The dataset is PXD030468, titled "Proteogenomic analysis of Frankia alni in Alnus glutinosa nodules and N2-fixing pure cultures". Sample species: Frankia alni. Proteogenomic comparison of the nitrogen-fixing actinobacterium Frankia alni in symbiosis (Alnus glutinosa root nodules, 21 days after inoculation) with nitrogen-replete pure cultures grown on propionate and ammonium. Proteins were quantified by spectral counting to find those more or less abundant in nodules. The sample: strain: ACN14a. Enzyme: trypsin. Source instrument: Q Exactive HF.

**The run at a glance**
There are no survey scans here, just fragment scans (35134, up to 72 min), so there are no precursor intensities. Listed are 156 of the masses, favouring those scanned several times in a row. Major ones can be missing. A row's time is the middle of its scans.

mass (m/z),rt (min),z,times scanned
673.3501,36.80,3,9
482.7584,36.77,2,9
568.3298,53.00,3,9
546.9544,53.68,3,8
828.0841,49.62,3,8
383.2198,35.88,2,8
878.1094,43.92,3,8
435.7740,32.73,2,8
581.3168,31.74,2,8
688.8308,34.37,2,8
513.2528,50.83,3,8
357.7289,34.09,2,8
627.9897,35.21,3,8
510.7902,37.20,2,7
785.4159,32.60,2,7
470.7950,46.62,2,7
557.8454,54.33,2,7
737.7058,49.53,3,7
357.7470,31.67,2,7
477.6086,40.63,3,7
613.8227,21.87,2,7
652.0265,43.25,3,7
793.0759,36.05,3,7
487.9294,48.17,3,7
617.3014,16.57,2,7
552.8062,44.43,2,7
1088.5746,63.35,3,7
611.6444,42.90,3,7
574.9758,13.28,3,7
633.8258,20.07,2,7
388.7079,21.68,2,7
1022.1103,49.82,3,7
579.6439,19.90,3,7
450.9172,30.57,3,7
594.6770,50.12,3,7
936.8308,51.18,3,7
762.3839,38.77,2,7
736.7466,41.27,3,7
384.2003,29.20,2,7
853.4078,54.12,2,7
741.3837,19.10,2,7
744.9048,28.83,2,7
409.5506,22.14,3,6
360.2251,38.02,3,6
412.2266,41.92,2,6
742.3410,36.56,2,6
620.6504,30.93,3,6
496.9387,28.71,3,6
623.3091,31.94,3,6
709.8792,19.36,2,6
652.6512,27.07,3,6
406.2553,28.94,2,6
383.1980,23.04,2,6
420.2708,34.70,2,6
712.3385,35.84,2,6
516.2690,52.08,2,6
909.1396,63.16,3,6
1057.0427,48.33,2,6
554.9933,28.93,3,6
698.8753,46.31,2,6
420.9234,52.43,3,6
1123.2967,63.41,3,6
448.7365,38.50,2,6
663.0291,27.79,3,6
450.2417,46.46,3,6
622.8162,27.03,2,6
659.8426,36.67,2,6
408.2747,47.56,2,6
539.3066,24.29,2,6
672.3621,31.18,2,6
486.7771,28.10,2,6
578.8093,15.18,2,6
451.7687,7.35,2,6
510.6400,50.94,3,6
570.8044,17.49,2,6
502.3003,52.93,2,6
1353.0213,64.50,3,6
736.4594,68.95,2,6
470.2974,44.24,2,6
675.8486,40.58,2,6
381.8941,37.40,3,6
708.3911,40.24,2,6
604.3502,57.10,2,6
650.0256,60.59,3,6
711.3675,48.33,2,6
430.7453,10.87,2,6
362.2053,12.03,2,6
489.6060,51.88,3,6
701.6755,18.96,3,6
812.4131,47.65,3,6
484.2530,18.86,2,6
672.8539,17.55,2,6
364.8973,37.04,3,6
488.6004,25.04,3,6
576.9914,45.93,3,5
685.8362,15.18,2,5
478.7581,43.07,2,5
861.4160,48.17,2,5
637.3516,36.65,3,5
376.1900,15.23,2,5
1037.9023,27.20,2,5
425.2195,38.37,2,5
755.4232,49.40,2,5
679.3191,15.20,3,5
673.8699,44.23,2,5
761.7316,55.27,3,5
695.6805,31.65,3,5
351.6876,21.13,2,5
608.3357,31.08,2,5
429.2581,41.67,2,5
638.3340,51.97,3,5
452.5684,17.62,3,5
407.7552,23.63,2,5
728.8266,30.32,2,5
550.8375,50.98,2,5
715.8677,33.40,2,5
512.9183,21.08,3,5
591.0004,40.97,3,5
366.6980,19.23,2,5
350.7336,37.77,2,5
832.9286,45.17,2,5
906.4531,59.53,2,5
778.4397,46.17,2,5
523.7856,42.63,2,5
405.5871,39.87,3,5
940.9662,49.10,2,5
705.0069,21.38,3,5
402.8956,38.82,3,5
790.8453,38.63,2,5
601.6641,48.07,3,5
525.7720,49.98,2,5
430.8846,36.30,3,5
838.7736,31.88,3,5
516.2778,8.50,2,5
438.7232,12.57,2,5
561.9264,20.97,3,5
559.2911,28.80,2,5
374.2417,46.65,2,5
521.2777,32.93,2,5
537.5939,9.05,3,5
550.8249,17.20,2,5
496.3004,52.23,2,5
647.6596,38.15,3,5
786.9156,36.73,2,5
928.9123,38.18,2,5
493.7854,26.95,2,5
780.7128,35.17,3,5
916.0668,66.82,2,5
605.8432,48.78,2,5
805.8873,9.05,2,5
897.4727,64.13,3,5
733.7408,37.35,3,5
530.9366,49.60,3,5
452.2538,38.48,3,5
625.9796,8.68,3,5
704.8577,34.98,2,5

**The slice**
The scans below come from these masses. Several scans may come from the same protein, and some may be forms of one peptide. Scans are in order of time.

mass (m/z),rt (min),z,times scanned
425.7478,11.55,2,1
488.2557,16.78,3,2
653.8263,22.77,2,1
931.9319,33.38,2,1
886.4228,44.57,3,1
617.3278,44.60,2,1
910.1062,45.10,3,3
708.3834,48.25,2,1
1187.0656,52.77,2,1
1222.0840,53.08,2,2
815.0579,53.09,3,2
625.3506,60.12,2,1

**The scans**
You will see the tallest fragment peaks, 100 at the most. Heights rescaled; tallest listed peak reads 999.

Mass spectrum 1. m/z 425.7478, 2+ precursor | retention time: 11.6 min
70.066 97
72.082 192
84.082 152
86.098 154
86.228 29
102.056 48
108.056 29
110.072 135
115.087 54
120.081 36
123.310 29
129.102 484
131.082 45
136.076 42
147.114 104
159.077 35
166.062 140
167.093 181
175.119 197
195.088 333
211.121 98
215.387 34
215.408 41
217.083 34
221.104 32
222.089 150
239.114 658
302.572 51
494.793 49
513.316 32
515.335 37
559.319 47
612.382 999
Ions assigned:
- 175.119: y(1) +R
- 515.335: y(5)
- 612.382: y(6) +P
- 239.114: b(2) +TH
- 221.104: b(2)-H2O
- 211.121: a(2)
- 70.066: imm(P)
- 72.082: imm(V)
- 86.098: imm(L/I)
- 110.072: imm(H)
Best hit: THPLAGVR
Probability: 90%

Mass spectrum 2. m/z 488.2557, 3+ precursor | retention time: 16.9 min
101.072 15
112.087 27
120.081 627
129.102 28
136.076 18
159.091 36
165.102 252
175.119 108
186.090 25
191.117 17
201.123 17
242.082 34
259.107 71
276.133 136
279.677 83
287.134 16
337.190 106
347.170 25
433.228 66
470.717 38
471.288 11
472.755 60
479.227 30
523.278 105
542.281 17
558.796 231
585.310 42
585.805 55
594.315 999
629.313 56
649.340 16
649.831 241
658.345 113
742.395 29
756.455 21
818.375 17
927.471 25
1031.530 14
Ions assigned:
- 175.119: y(1) +R
- 472.755: y(8)++
- 523.278: y(9)++ +T
- 558.796: y(10)++ +A
- 594.315: y(11)++ +A
- 658.345: y(12)++ +Q
- 276.133: b(2) +FQ
- 347.170: b(3) +A
- 542.281: y(4)-NH3
- 629.313: y(5)-NH3
- 742.395: y(6)-NH3
- 927.471: y(8)-NH3
- 585.310: y(11)-H2O++
- 585.805: y(11)-NH3++
- 649.340: y(12)-H2O++
- 649.831: y(12)-NH3++
- 259.107: b(2)-NH3
- 201.123: int. LS
- 287.134: int. TGQ
- 101.072: imm(Q)
- 112.087: imm(R-NH3)
- 120.081: imm(F)
Best hit: FQAATGQLSNNRR
Probability: 99%

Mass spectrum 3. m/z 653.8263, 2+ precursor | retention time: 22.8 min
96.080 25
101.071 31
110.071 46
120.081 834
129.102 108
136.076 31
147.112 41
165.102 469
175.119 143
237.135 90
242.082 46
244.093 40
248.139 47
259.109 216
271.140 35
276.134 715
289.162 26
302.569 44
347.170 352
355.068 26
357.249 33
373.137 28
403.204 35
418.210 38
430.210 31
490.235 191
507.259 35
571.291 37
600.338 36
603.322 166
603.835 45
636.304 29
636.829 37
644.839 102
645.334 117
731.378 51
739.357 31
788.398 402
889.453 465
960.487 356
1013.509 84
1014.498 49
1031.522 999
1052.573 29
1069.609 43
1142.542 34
Relative to scan 2, this peptide measures about 156.11 Da lighter. Shared peaks include scan 2's b(2), b(3) and y(1).
Ions assigned:
- 175.119: y(1) +R
- 289.162: y(2) +N
- 403.204: y(3) +N
- 490.235: y(4) +S
- 603.322: y(5) +L
- 731.378: y(6) +Q
- 788.398: y(7) +G
- 889.453: y(8) +T
- 960.487: y(9) +A
- 1031.522: y(10) +A
- 276.134: b(2) +FQ
- 347.170: b(3) +A
- 418.210: b(4) +A
- 1013.509: y(10)-H2O
- 1014.498: y(10)-NH3
- 507.259: y(10)-H2O++
- 1142.542: y(11)-NH3
- 571.291: y(11)-H2O++
- 259.109: b(2)-NH3
- 248.139: a(2)
- 271.140: int. QAA
- 101.071: imm(Q)
- 120.081: imm(F)
Best hit: FQAATGQLSNNR
Probability: 99%

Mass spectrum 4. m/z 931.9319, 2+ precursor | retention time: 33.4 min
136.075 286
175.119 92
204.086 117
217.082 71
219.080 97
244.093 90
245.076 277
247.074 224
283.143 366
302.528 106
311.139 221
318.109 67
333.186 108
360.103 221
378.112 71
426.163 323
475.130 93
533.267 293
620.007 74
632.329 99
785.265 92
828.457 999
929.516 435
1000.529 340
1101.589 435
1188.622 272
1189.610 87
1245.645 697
Ions assigned:
- 175.119: y(1) +R
- 333.186: y(3) +SA
- 533.267: y(5) +AE
- 632.329: y(6) +V
- 828.457: y(8) +PV
- 929.516: y(9) +T
- 1000.529: y(10) +A
- 1101.589: y(11) +T
- 1188.622: y(12) +S
- 1245.645: y(13) +G
- 247.074: b(2) +DM
- 318.109: b(3) +A
- 219.080: a(2)
- 217.082: int. ES
- 244.093: int. DQ
Best hit: DMAGDQGSTATPVVAESAR
Probability: 99%

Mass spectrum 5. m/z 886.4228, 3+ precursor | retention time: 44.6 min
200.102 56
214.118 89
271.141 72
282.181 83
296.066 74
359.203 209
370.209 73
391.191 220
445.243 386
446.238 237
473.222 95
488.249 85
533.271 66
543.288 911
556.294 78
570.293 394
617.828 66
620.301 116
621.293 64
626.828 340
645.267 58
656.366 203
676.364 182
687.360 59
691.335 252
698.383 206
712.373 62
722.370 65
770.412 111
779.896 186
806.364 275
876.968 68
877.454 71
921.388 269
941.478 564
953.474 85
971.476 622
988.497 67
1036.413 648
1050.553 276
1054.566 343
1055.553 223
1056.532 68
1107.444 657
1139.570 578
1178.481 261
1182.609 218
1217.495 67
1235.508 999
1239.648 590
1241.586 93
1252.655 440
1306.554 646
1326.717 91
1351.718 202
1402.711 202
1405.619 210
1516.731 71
Ions assigned:
- 391.191: y(3) +SER
- 620.301: y(5) +TQ
- 691.335: y(6) +A
- 806.364: y(7) +D
- 921.388: y(8) +D
- 1036.413: y(9) +D
- 1107.444: y(10) +A
- 1178.481: y(11) +A
- 1235.508: y(12) +G
- 1306.554: y(13) +A
- 1405.619: y(14) +V
- 698.383: b(6)
- 971.476: b(9) +TGD
- 1139.570: b(11) +PA
- 570.293: b(11)++
- 1252.655: b(12) +L
- 626.828: b(12)++
- 1351.718: b(13) +V
- 676.364: b(13)++
- 1217.495: y(12)-H2O
- 645.267: y(13)-NH3++
- 953.474: b(9)-H2O
- 617.828: b(12)-H2O++
- 200.102: int. AGA
- 271.141: int. AGAA
- 282.181: int. PAL
Best hit: ERELGITGDPALVAGAADDDATQSER
Probability: 99%

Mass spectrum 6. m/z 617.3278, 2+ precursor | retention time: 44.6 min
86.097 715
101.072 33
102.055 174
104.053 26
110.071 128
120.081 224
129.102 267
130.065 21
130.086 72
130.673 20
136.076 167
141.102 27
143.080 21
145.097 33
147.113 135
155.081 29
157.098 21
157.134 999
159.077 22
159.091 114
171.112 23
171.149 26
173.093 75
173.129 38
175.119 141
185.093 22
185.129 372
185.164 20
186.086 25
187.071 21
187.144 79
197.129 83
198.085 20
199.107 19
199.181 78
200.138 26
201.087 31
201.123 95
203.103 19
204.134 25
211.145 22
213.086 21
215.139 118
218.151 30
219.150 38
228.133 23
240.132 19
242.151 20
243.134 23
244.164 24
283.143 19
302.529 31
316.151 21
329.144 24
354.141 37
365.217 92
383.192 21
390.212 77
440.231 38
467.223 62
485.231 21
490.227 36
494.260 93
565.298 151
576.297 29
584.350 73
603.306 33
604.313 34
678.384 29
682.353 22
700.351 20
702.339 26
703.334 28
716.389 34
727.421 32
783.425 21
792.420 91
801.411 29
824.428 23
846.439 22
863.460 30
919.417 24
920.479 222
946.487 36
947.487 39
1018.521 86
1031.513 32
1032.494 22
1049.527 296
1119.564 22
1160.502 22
Ions assigned:
- 147.113: y(1) +K
- 218.151: y(2) +A
- 365.217: y(3) +F
- 494.260: y(4) +E
- 565.298: y(5) +A
- 678.384: y(6) +L
- 792.420: y(7) +N
- 863.460: y(8) +A
- 920.479: y(9) +G
- 1049.527: y(10) +E
- 185.129: b(2) +AI
- 129.102: y(1)-H2O
- 130.086: y(1)-NH3
- 200.138: y(2)-H2O
- 201.123: y(2)-NH3
- 846.439: y(8)-NH3
- 1031.513: y(10)-H2O
- 1032.494: y(10)-NH3
- 157.134: a(2)
- 159.077: int. EG-CO
- 173.093: int. AE-CO
- 186.086: int. AN
- 187.071: int. EG
- 201.087: int. AE
- 215.139: int. IE-CO
- 228.133: int. NL
- 243.134: int. IE
- 86.097: imm(L/I)
- 102.055: imm(E)
- 120.081: imm(F)
Best hit: AIEGANLAEFAK
Probability: 99%

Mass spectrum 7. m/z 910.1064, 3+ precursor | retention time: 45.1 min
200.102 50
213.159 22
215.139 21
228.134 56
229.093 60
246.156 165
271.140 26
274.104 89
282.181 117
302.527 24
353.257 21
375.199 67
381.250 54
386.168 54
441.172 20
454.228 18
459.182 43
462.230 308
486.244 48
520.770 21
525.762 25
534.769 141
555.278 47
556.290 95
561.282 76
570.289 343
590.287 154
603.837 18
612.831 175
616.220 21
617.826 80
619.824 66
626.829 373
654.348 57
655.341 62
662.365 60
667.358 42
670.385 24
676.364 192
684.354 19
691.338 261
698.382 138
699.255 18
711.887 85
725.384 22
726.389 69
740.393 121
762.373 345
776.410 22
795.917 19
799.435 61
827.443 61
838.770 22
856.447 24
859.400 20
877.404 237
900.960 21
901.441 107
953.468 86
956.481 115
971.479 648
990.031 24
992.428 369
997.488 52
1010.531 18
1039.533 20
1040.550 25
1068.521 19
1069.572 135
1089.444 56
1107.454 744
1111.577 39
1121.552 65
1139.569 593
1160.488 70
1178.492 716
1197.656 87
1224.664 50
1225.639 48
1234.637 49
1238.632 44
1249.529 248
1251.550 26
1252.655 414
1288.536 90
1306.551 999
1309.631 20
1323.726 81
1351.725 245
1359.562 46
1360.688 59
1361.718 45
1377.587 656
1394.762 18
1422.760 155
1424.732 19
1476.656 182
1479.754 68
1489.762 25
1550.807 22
Relative to scan 5, the neutral mass is about 71.05 Da heavier. Shared peaks include that scan's b(6), b(9), b(11), b(11)++, b(12), b(12)++, b(13) and b(13)++. Shifted by that mass: scan 5's y(3) to 462.230 (y(4) here), y(5) to 691.338 (y(6) here), y(6) to 762.373 (y(7) here), y(7) to 877.404 (y(8) here), y(8) to 992.428 (y(9) here).
Ions assigned:
- 246.156: y(2) +RA
- 375.199: y(3) +E
- 462.230: y(4) +S
- 590.287: y(5) +Q
- 691.338: y(6) +T
- 762.373: y(7) +A
- 877.404: y(8) +D
- 992.428: y(9) +D
- 1107.454: y(10) +D
- 1178.492: y(11) +A
- 1249.529: y(12) +A
- 1306.551: y(13) +G
- 1377.587: y(14) +A
- 1476.656: y(15) +V
- 698.382: b(6)
- 799.435: b(7) +T
- 856.447: b(8) +G
- 971.479: b(9) +D
- 486.244: b(9)++
- 534.769: b(10)++ +P
- 1139.569: b(11) +A
- 570.289: b(11)++
- 1252.655: b(12) +L
- 626.829: b(12)++
- 1351.725: b(13) +V
- 676.364: b(13)++
- 1422.760: b(14) +A
- 711.887: b(14)++
- 740.393: b(15)++ +G
- 1550.807: b(16) +A
- 1089.444: y(10)-H2O
- 1160.488: y(11)-H2O
- 1288.536: y(13)-H2O
- 953.468: b(9)-H2O
- 525.762: b(10)-H2O++
- 1121.552: b(11)-H2O
- 561.282: b(11)-H2O++
- 1234.637: b(12)-H2O
- 617.826: b(12)-H2O++
- 667.358: b(13)-H2O++
- 670.385: a(6)
- 1111.577: a(11)
- 1224.664: a(12)
- 1323.726: a(13)
- 1394.762: a(14)
- 200.102: int. AGA
- 213.159: int. LV
- 215.139: int. IT
- 228.134: int. VAG
- 271.140: int. AGAA
- 274.104: int. TGD
- 282.181: int. PAL
- 381.250: int. PALV
Best hit: ERELGITGDPALVAGAADDDATQSERA
Probability: 99%

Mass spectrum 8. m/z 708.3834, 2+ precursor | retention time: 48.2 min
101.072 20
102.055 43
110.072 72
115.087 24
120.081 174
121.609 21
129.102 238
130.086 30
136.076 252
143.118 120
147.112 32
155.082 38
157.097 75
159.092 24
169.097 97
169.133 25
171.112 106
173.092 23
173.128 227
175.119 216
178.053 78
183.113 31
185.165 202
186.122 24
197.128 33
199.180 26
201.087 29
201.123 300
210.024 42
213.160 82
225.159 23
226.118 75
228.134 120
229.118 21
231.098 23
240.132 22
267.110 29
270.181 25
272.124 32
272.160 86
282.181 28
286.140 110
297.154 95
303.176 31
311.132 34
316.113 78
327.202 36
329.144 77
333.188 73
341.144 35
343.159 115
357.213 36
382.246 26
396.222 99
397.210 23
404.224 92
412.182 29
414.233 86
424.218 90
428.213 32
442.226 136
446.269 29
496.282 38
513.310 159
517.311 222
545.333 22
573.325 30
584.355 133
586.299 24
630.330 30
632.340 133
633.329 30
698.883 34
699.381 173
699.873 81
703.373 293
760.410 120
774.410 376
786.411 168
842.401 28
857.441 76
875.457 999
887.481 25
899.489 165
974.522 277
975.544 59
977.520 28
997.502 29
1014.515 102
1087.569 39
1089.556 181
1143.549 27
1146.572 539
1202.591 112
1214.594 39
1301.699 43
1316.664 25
Ions assigned:
- 175.119: y(1) +R
- 333.188: y(3) +SA
- 404.224: y(4) +A
- 517.311: y(5) +I
- 632.340: y(6) +D
- 703.373: y(7) +A
- 774.410: y(8) +A
- 875.457: y(9) +T
- 974.522: y(10) +V
- 1089.556: y(11) +D
- 1146.572: y(12) +G
- 630.330: y(13)++ +I
- 1316.664: y(14) +G
- 157.097: b(2) +VG
- 270.181: b(3) +I
- 327.202: b(4) +G
- 442.226: b(5) +D
- 857.441: y(9)-H2O
- 424.218: b(5)-H2O
- 129.102: a(2)
- 414.233: a(5)
- 699.381: prec-H2O++
- 699.873: prec-NH3++
- 143.118: int. GI-CO
- 155.082: int. TA-H2O
- 171.112: int. GI
- 173.092: int. TA
- 173.128: int. VT-CO
- 183.113: int. VT-H2O
- 201.123: int. VT
- 228.134: int. GIG
- 229.118: int. DI
- 272.124: int. GDV
- 272.160: int. VTA
- 286.140: int. IGD
- 343.159: int. GIGD
Best hit: VGIGDVTAADIASAR
Probability: 99%

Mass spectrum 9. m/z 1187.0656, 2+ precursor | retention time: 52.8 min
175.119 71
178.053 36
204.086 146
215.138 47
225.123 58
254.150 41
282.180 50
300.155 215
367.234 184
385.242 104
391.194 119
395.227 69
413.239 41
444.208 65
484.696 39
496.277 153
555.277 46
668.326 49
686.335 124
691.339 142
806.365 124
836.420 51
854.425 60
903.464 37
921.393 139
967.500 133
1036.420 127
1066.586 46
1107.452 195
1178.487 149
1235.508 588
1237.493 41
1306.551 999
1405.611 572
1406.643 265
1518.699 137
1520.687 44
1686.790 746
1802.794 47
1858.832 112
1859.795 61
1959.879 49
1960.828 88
Ions assigned:
- 175.119: y(1) +R
- 391.194: y(3) +SE
- 691.339: y(6) +ATQ
- 806.365: y(7) +D
- 921.393: y(8) +D
- 1036.420: y(9) +D
- 1107.452: y(10) +A
- 1178.487: y(11) +A
- 1235.508: y(12) +G
- 1306.551: y(13) +A
- 1405.611: y(14) +V
- 1518.699: y(15) +L
- 1686.790: y(17) +PA
- 1858.832: y(19) +GD
- 1959.879: y(20) +T
- 300.155: b(3) +ELG
- 413.239: b(4) +I
- 686.335: b(7) +TGD
- 854.425: b(9) +PA
- 967.500: b(10) +L
- 1066.586: b(11) +V
- 225.123: b(2)-H2O
- 395.227: b(4)-H2O
- 496.277: b(5)-H2O
- 668.326: b(7)-H2O
- 836.420: b(9)-H2O
- 215.138: a(2)
- 385.242: a(4)
- 282.180: int. PAL
Best hit: ELGITGDPALVAGAADDDATQSER picked at isotope +1
Probability: 99%

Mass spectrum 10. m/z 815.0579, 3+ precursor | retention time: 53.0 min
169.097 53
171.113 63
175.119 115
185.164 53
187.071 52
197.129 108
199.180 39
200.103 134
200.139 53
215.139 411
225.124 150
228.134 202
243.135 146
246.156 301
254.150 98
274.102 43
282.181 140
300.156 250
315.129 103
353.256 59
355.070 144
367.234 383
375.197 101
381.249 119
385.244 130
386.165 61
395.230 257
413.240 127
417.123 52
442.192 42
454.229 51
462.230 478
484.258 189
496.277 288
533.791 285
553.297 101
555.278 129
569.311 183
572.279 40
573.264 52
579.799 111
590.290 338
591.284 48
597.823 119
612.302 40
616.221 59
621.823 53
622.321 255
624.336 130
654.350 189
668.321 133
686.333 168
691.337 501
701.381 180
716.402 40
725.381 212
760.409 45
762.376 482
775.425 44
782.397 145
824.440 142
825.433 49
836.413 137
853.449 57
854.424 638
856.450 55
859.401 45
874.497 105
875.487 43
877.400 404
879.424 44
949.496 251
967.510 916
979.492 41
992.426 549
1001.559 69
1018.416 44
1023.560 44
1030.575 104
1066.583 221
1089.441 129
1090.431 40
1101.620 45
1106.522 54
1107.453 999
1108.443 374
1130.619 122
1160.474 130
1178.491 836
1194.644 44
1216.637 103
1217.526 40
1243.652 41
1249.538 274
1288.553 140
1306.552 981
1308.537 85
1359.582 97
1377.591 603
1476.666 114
Against scan 7, this peptide measures about 285.15 Da lighter. Shared peaks include that scan's y(8), y(9), y(10), y(11), y(12), y(13), y(14) and y(15). Moved by the same mass: scan 7's b(6) to 413.240 (b(4) here), b(9) to 686.333 (b(7) here), b(11) to 854.424 (b(9) here), b(12) to 967.510 (b(10) here), b(13) to 1066.583 (b(11) here).
Ions assigned:
- 246.156: y(2) +RA
- 375.197: y(3) +E
- 462.230: y(4) +S
- 590.290: y(5) +Q
- 691.337: y(6) +T
- 762.376: y(7) +A
- 877.400: y(8) +D
- 992.426: y(9) +D
- 1107.453: y(10) +D
- 1178.491: y(11) +A
- 1249.538: y(12) +A
- 1306.552: y(13) +G
- 1377.591: y(14) +A
- 1476.666: y(15) +V
- 879.424: y(18)++ +PAL
- 243.135: b(2) +EL
- 300.156: b(3) +G
- 413.240: b(4) +I
- 686.333: b(7) +TGD
- 854.424: b(9) +PA
- 967.510: b(10) +L
- 1066.583: b(11) +V
- 1194.644: b(13) +AG
- 572.279: y(5)-H2O
- 573.264: y(5)-NH3
- 859.401: y(8)-H2O
- 1089.441: y(10)-H2O
- 1090.431: y(10)-NH3
- 1160.474: y(11)-H2O
- 1288.553: y(13)-H2O
- 1359.582: y(14)-H2O
- 225.124: b(2)-H2O
- 395.230: b(4)-H2O
- 496.277: b(5)-H2O
- 553.297: b(6)-H2O
- 668.321: b(7)-H2O
- 836.413: b(9)-H2O
- 949.496: b(10)-H2O
- 215.139: a(2)
- 385.244: a(4)
- 169.097: int. PA
- 171.113: int. LG
- 187.071: int. AD
- 200.103: int. AGA
- 228.134: int. VAG
- 274.102: int. TGD
- 282.181: int. PAL
- 315.129: int. GAAD
- 381.249: int. PALV
- 417.123: int. ADDD
Best hit: ELGITGDPALVAGAADDDATQSERA
Probability: 99%

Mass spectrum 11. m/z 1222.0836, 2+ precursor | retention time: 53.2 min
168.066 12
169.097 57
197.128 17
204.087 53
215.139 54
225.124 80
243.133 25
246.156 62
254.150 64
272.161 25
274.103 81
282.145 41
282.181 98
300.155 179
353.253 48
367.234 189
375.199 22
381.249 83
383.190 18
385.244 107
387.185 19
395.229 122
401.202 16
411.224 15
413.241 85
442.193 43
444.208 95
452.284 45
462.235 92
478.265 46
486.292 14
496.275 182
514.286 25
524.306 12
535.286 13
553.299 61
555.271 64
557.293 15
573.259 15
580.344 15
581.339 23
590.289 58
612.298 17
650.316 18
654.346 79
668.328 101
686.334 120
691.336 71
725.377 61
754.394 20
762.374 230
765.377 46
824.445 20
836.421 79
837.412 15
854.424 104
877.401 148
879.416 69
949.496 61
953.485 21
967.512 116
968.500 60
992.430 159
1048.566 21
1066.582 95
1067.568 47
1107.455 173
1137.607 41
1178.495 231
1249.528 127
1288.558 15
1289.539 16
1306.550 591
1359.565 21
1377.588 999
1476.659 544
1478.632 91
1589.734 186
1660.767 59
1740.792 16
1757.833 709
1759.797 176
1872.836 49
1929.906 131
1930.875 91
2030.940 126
Same neutral mass as scan 10, in a different charge state and at about the same time. Shared peaks include scan 10's y(9), y(10), y(11), y(12), y(13), y(14), y(15) and y(18)++.
Ions assigned:
- 246.156: y(2) +RA
- 375.199: y(3) +E
- 462.235: y(4) +S
- 590.289: y(5) +Q
- 691.336: y(6) +T
- 762.374: y(7) +A
- 877.401: y(8) +D
- 992.430: y(9) +D
- 1107.455: y(10) +D
- 1178.495: y(11) +A
- 1249.528: y(12) +A
- 1306.550: y(13) +G
- 1377.588: y(14) +A
- 1476.659: y(15) +V
- 1589.734: y(16) +L
- 1660.767: y(17) +A
- 1757.833: y(18) +P
- 879.416: y(18)++
- 1872.836: y(19) +D
- 2030.940: y(21) +TG
- 243.133: b(2) +EL
- 300.155: b(3) +G
- 413.241: b(4) +I
- 514.286: b(5) +T
- 686.334: b(7) +GD
- 854.424: b(9) +PA
- 967.512: b(10) +L
- 1066.582: b(11) +V
- 1137.607: b(12) +A
- 573.259: y(5)-NH3
- 1288.558: y(13)-H2O
- 1289.539: y(13)-NH3
- 1359.565: y(14)-H2O
- 1740.792: y(18)-NH3
- 225.124: b(2)-H2O
- 282.145: b(3)-H2O
- 395.229: b(4)-H2O
- 496.275: b(5)-H2O
- 553.299: b(6)-H2O
- 668.328: b(7)-H2O
- 765.377: b(8)-H2O
- 836.421: b(9)-H2O
- 949.496: b(10)-H2O
- 1048.566: b(11)-H2O
- 215.139: a(2)
- 272.161: a(3)
- 385.244: a(4)
- 486.292: a(5)
- 169.097: int. PA
- 274.103: int. TGD
- 282.181: int. PAL
- 381.249: int. PALV
- 387.185: int. ITGD
- 452.284: int. PALVA
Best hit: ELGITGDPALVAGAADDDATQSERA
Probability: 99%

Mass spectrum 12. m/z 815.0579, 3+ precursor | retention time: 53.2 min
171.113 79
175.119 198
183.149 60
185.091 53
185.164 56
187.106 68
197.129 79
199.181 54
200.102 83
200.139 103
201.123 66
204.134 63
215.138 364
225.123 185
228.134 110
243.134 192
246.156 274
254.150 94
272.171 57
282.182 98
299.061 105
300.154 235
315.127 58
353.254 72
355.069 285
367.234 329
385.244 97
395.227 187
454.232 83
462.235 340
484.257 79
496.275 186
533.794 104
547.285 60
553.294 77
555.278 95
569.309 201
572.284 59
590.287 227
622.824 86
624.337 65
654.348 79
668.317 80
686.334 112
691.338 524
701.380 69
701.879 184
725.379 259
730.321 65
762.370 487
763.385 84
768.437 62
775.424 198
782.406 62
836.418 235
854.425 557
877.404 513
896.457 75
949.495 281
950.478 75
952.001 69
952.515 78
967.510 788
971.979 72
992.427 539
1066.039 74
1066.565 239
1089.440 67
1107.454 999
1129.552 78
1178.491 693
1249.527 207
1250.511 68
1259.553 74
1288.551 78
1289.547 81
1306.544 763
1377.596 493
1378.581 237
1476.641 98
Same precursor as scan 10 and at about the same time. Shared peaks include scan 10's y(8), y(9), y(10), y(11), y(12), y(13), y(14) and y(15).
Ions assigned:
- 246.156: y(2) +RA
- 462.235: y(4) +SE
- 590.287: y(5) +Q
- 691.338: y(6) +T
- 762.370: y(7) +A
- 877.404: y(8) +D
- 992.427: y(9) +D
- 1107.454: y(10) +D
- 1178.491: y(11) +A
- 1249.527: y(12) +A
- 1306.544: y(13) +G
- 1377.596: y(14) +A
- 1476.641: y(15) +V
- 243.134: b(2) +EL
- 300.154: b(3) +G
- 686.334: b(7)
- 854.425: b(9) +PA
- 967.510: b(10) +L
- 1066.565: b(11) +V
- 572.284: y(5)-H2O
- 1089.440: y(10)-H2O
- 1288.551: y(13)-H2O
- 730.321: y(15)-NH3++
- 225.123: b(2)-H2O
- 395.227: b(4)-H2O
- 496.275: b(5)-H2O
- 553.294: b(6)-H2O
- 668.317: b(7)-H2O
- 836.418: b(9)-H2O
- 949.495: b(10)-H2O
- 215.138: a(2)
- 171.113: int. LG
- 200.102: int. AGA
- 228.134: int. VAG
- 282.182: int. PAL
- 315.127: int. GAAD
- 385.244: int. LGIT
- 1289.547: y(13)-H2O isotope
Best hit: ELGITGDPALVAGAADDDATQSERA
Probability: 99%

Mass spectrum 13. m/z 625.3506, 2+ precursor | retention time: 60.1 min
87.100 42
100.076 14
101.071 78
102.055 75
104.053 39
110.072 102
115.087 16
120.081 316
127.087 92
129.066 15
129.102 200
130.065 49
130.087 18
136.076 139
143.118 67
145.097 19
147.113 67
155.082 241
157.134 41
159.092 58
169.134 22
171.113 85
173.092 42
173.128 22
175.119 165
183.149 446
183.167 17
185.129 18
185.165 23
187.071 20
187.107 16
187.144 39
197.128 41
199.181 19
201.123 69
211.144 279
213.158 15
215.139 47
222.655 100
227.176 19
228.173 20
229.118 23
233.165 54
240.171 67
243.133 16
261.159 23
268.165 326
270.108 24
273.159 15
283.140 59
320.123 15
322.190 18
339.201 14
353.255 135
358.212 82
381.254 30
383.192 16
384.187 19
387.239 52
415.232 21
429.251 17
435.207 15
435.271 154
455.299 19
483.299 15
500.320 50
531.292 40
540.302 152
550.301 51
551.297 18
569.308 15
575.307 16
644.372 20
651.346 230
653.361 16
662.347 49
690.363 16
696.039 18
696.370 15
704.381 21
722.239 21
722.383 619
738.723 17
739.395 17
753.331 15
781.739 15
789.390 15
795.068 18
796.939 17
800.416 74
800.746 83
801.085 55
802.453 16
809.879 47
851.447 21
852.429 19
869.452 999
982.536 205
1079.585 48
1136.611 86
Ions assigned:
- 175.119: y(1) +R
- 322.190: y(2) +F
- 435.271: y(3) +I
- 550.301: y(4) +D
- 651.346: y(5) +T
- 722.383: y(6) +A
- 869.452: y(7) +F
- 982.536: y(8) +L
- 1079.585: y(9) +P
- 540.302: y(9)++
- 1136.611: y(10) +G
- 171.113: b(2) +LG
- 268.165: b(3) +P
- 851.447: y(7)-H2O
- 852.429: y(7)-NH3
- 531.292: y(9)-H2O++
- 143.118: a(2)
- 240.171: a(3)
- 127.087: int. GP-CO
- 145.097: int. AT-CO
- 155.082: int. GP
- 173.092: int. AT
- 183.149: int. PL-CO
- 201.123: int. DI-CO
- 211.144: int. PL
- 229.118: int. DI
- 233.165: int. LF-CO
- 261.159: int. LF
- 358.212: int. PLF
- 415.232: int. GPLF
- 429.251: int. PLFA
- 120.081: imm(F)
Best hit: LGPLFATDIFR
Probability: 99%

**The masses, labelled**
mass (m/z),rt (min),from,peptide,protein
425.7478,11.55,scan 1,THPLAGVR,hom
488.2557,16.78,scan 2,FQAATGQLSNNRR,rpmC
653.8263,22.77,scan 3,FQAATGQLSNNR,rpmC
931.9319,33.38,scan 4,DMAGDQGSTATPVVAESAR,modA
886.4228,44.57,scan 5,ERELGITGDPALVAGAADDDATQSER,rpmC
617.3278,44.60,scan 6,AIEGANLAEFAK,modA
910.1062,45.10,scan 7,ERELGITGDPALVAGAADDDATQSERA,rpmC
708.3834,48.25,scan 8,VGIGDVTAADIASAR,hom
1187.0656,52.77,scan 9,ELGITGDPALVAGAADDDATQSER picked at isotope +1,rpmC
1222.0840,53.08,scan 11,ELGITGDPALVAGAADDDATQSERA,rpmC
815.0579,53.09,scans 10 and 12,ELGITGDPALVAGAADDDATQSERA,rpmC
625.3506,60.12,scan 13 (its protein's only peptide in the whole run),LGPLFATDIFR,Short-chain dehydrogenase/reductase (Q0RK92) (rests on one peptide)

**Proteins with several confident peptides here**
- Scans 1 and 8: 2 peptides of Homoserine dehydrogenase (hom, Q0RD95). These scans cover residues 223-237 and 270-277 of its 427 residues.
- Scans 2, 3, 5, 7, 9, 10, 11 and 12: 6 peptides of Large ribosomal subunit protein uL29 (rpmC, Q0RRR3). These scans cover residues 34-46 and 63-89 of its 89 residues.
- Scans 4 and 6: 2 peptides of Molybdenum binding protein (modA, Q0RC93). These scans cover residues 40-70 of its 135 residues.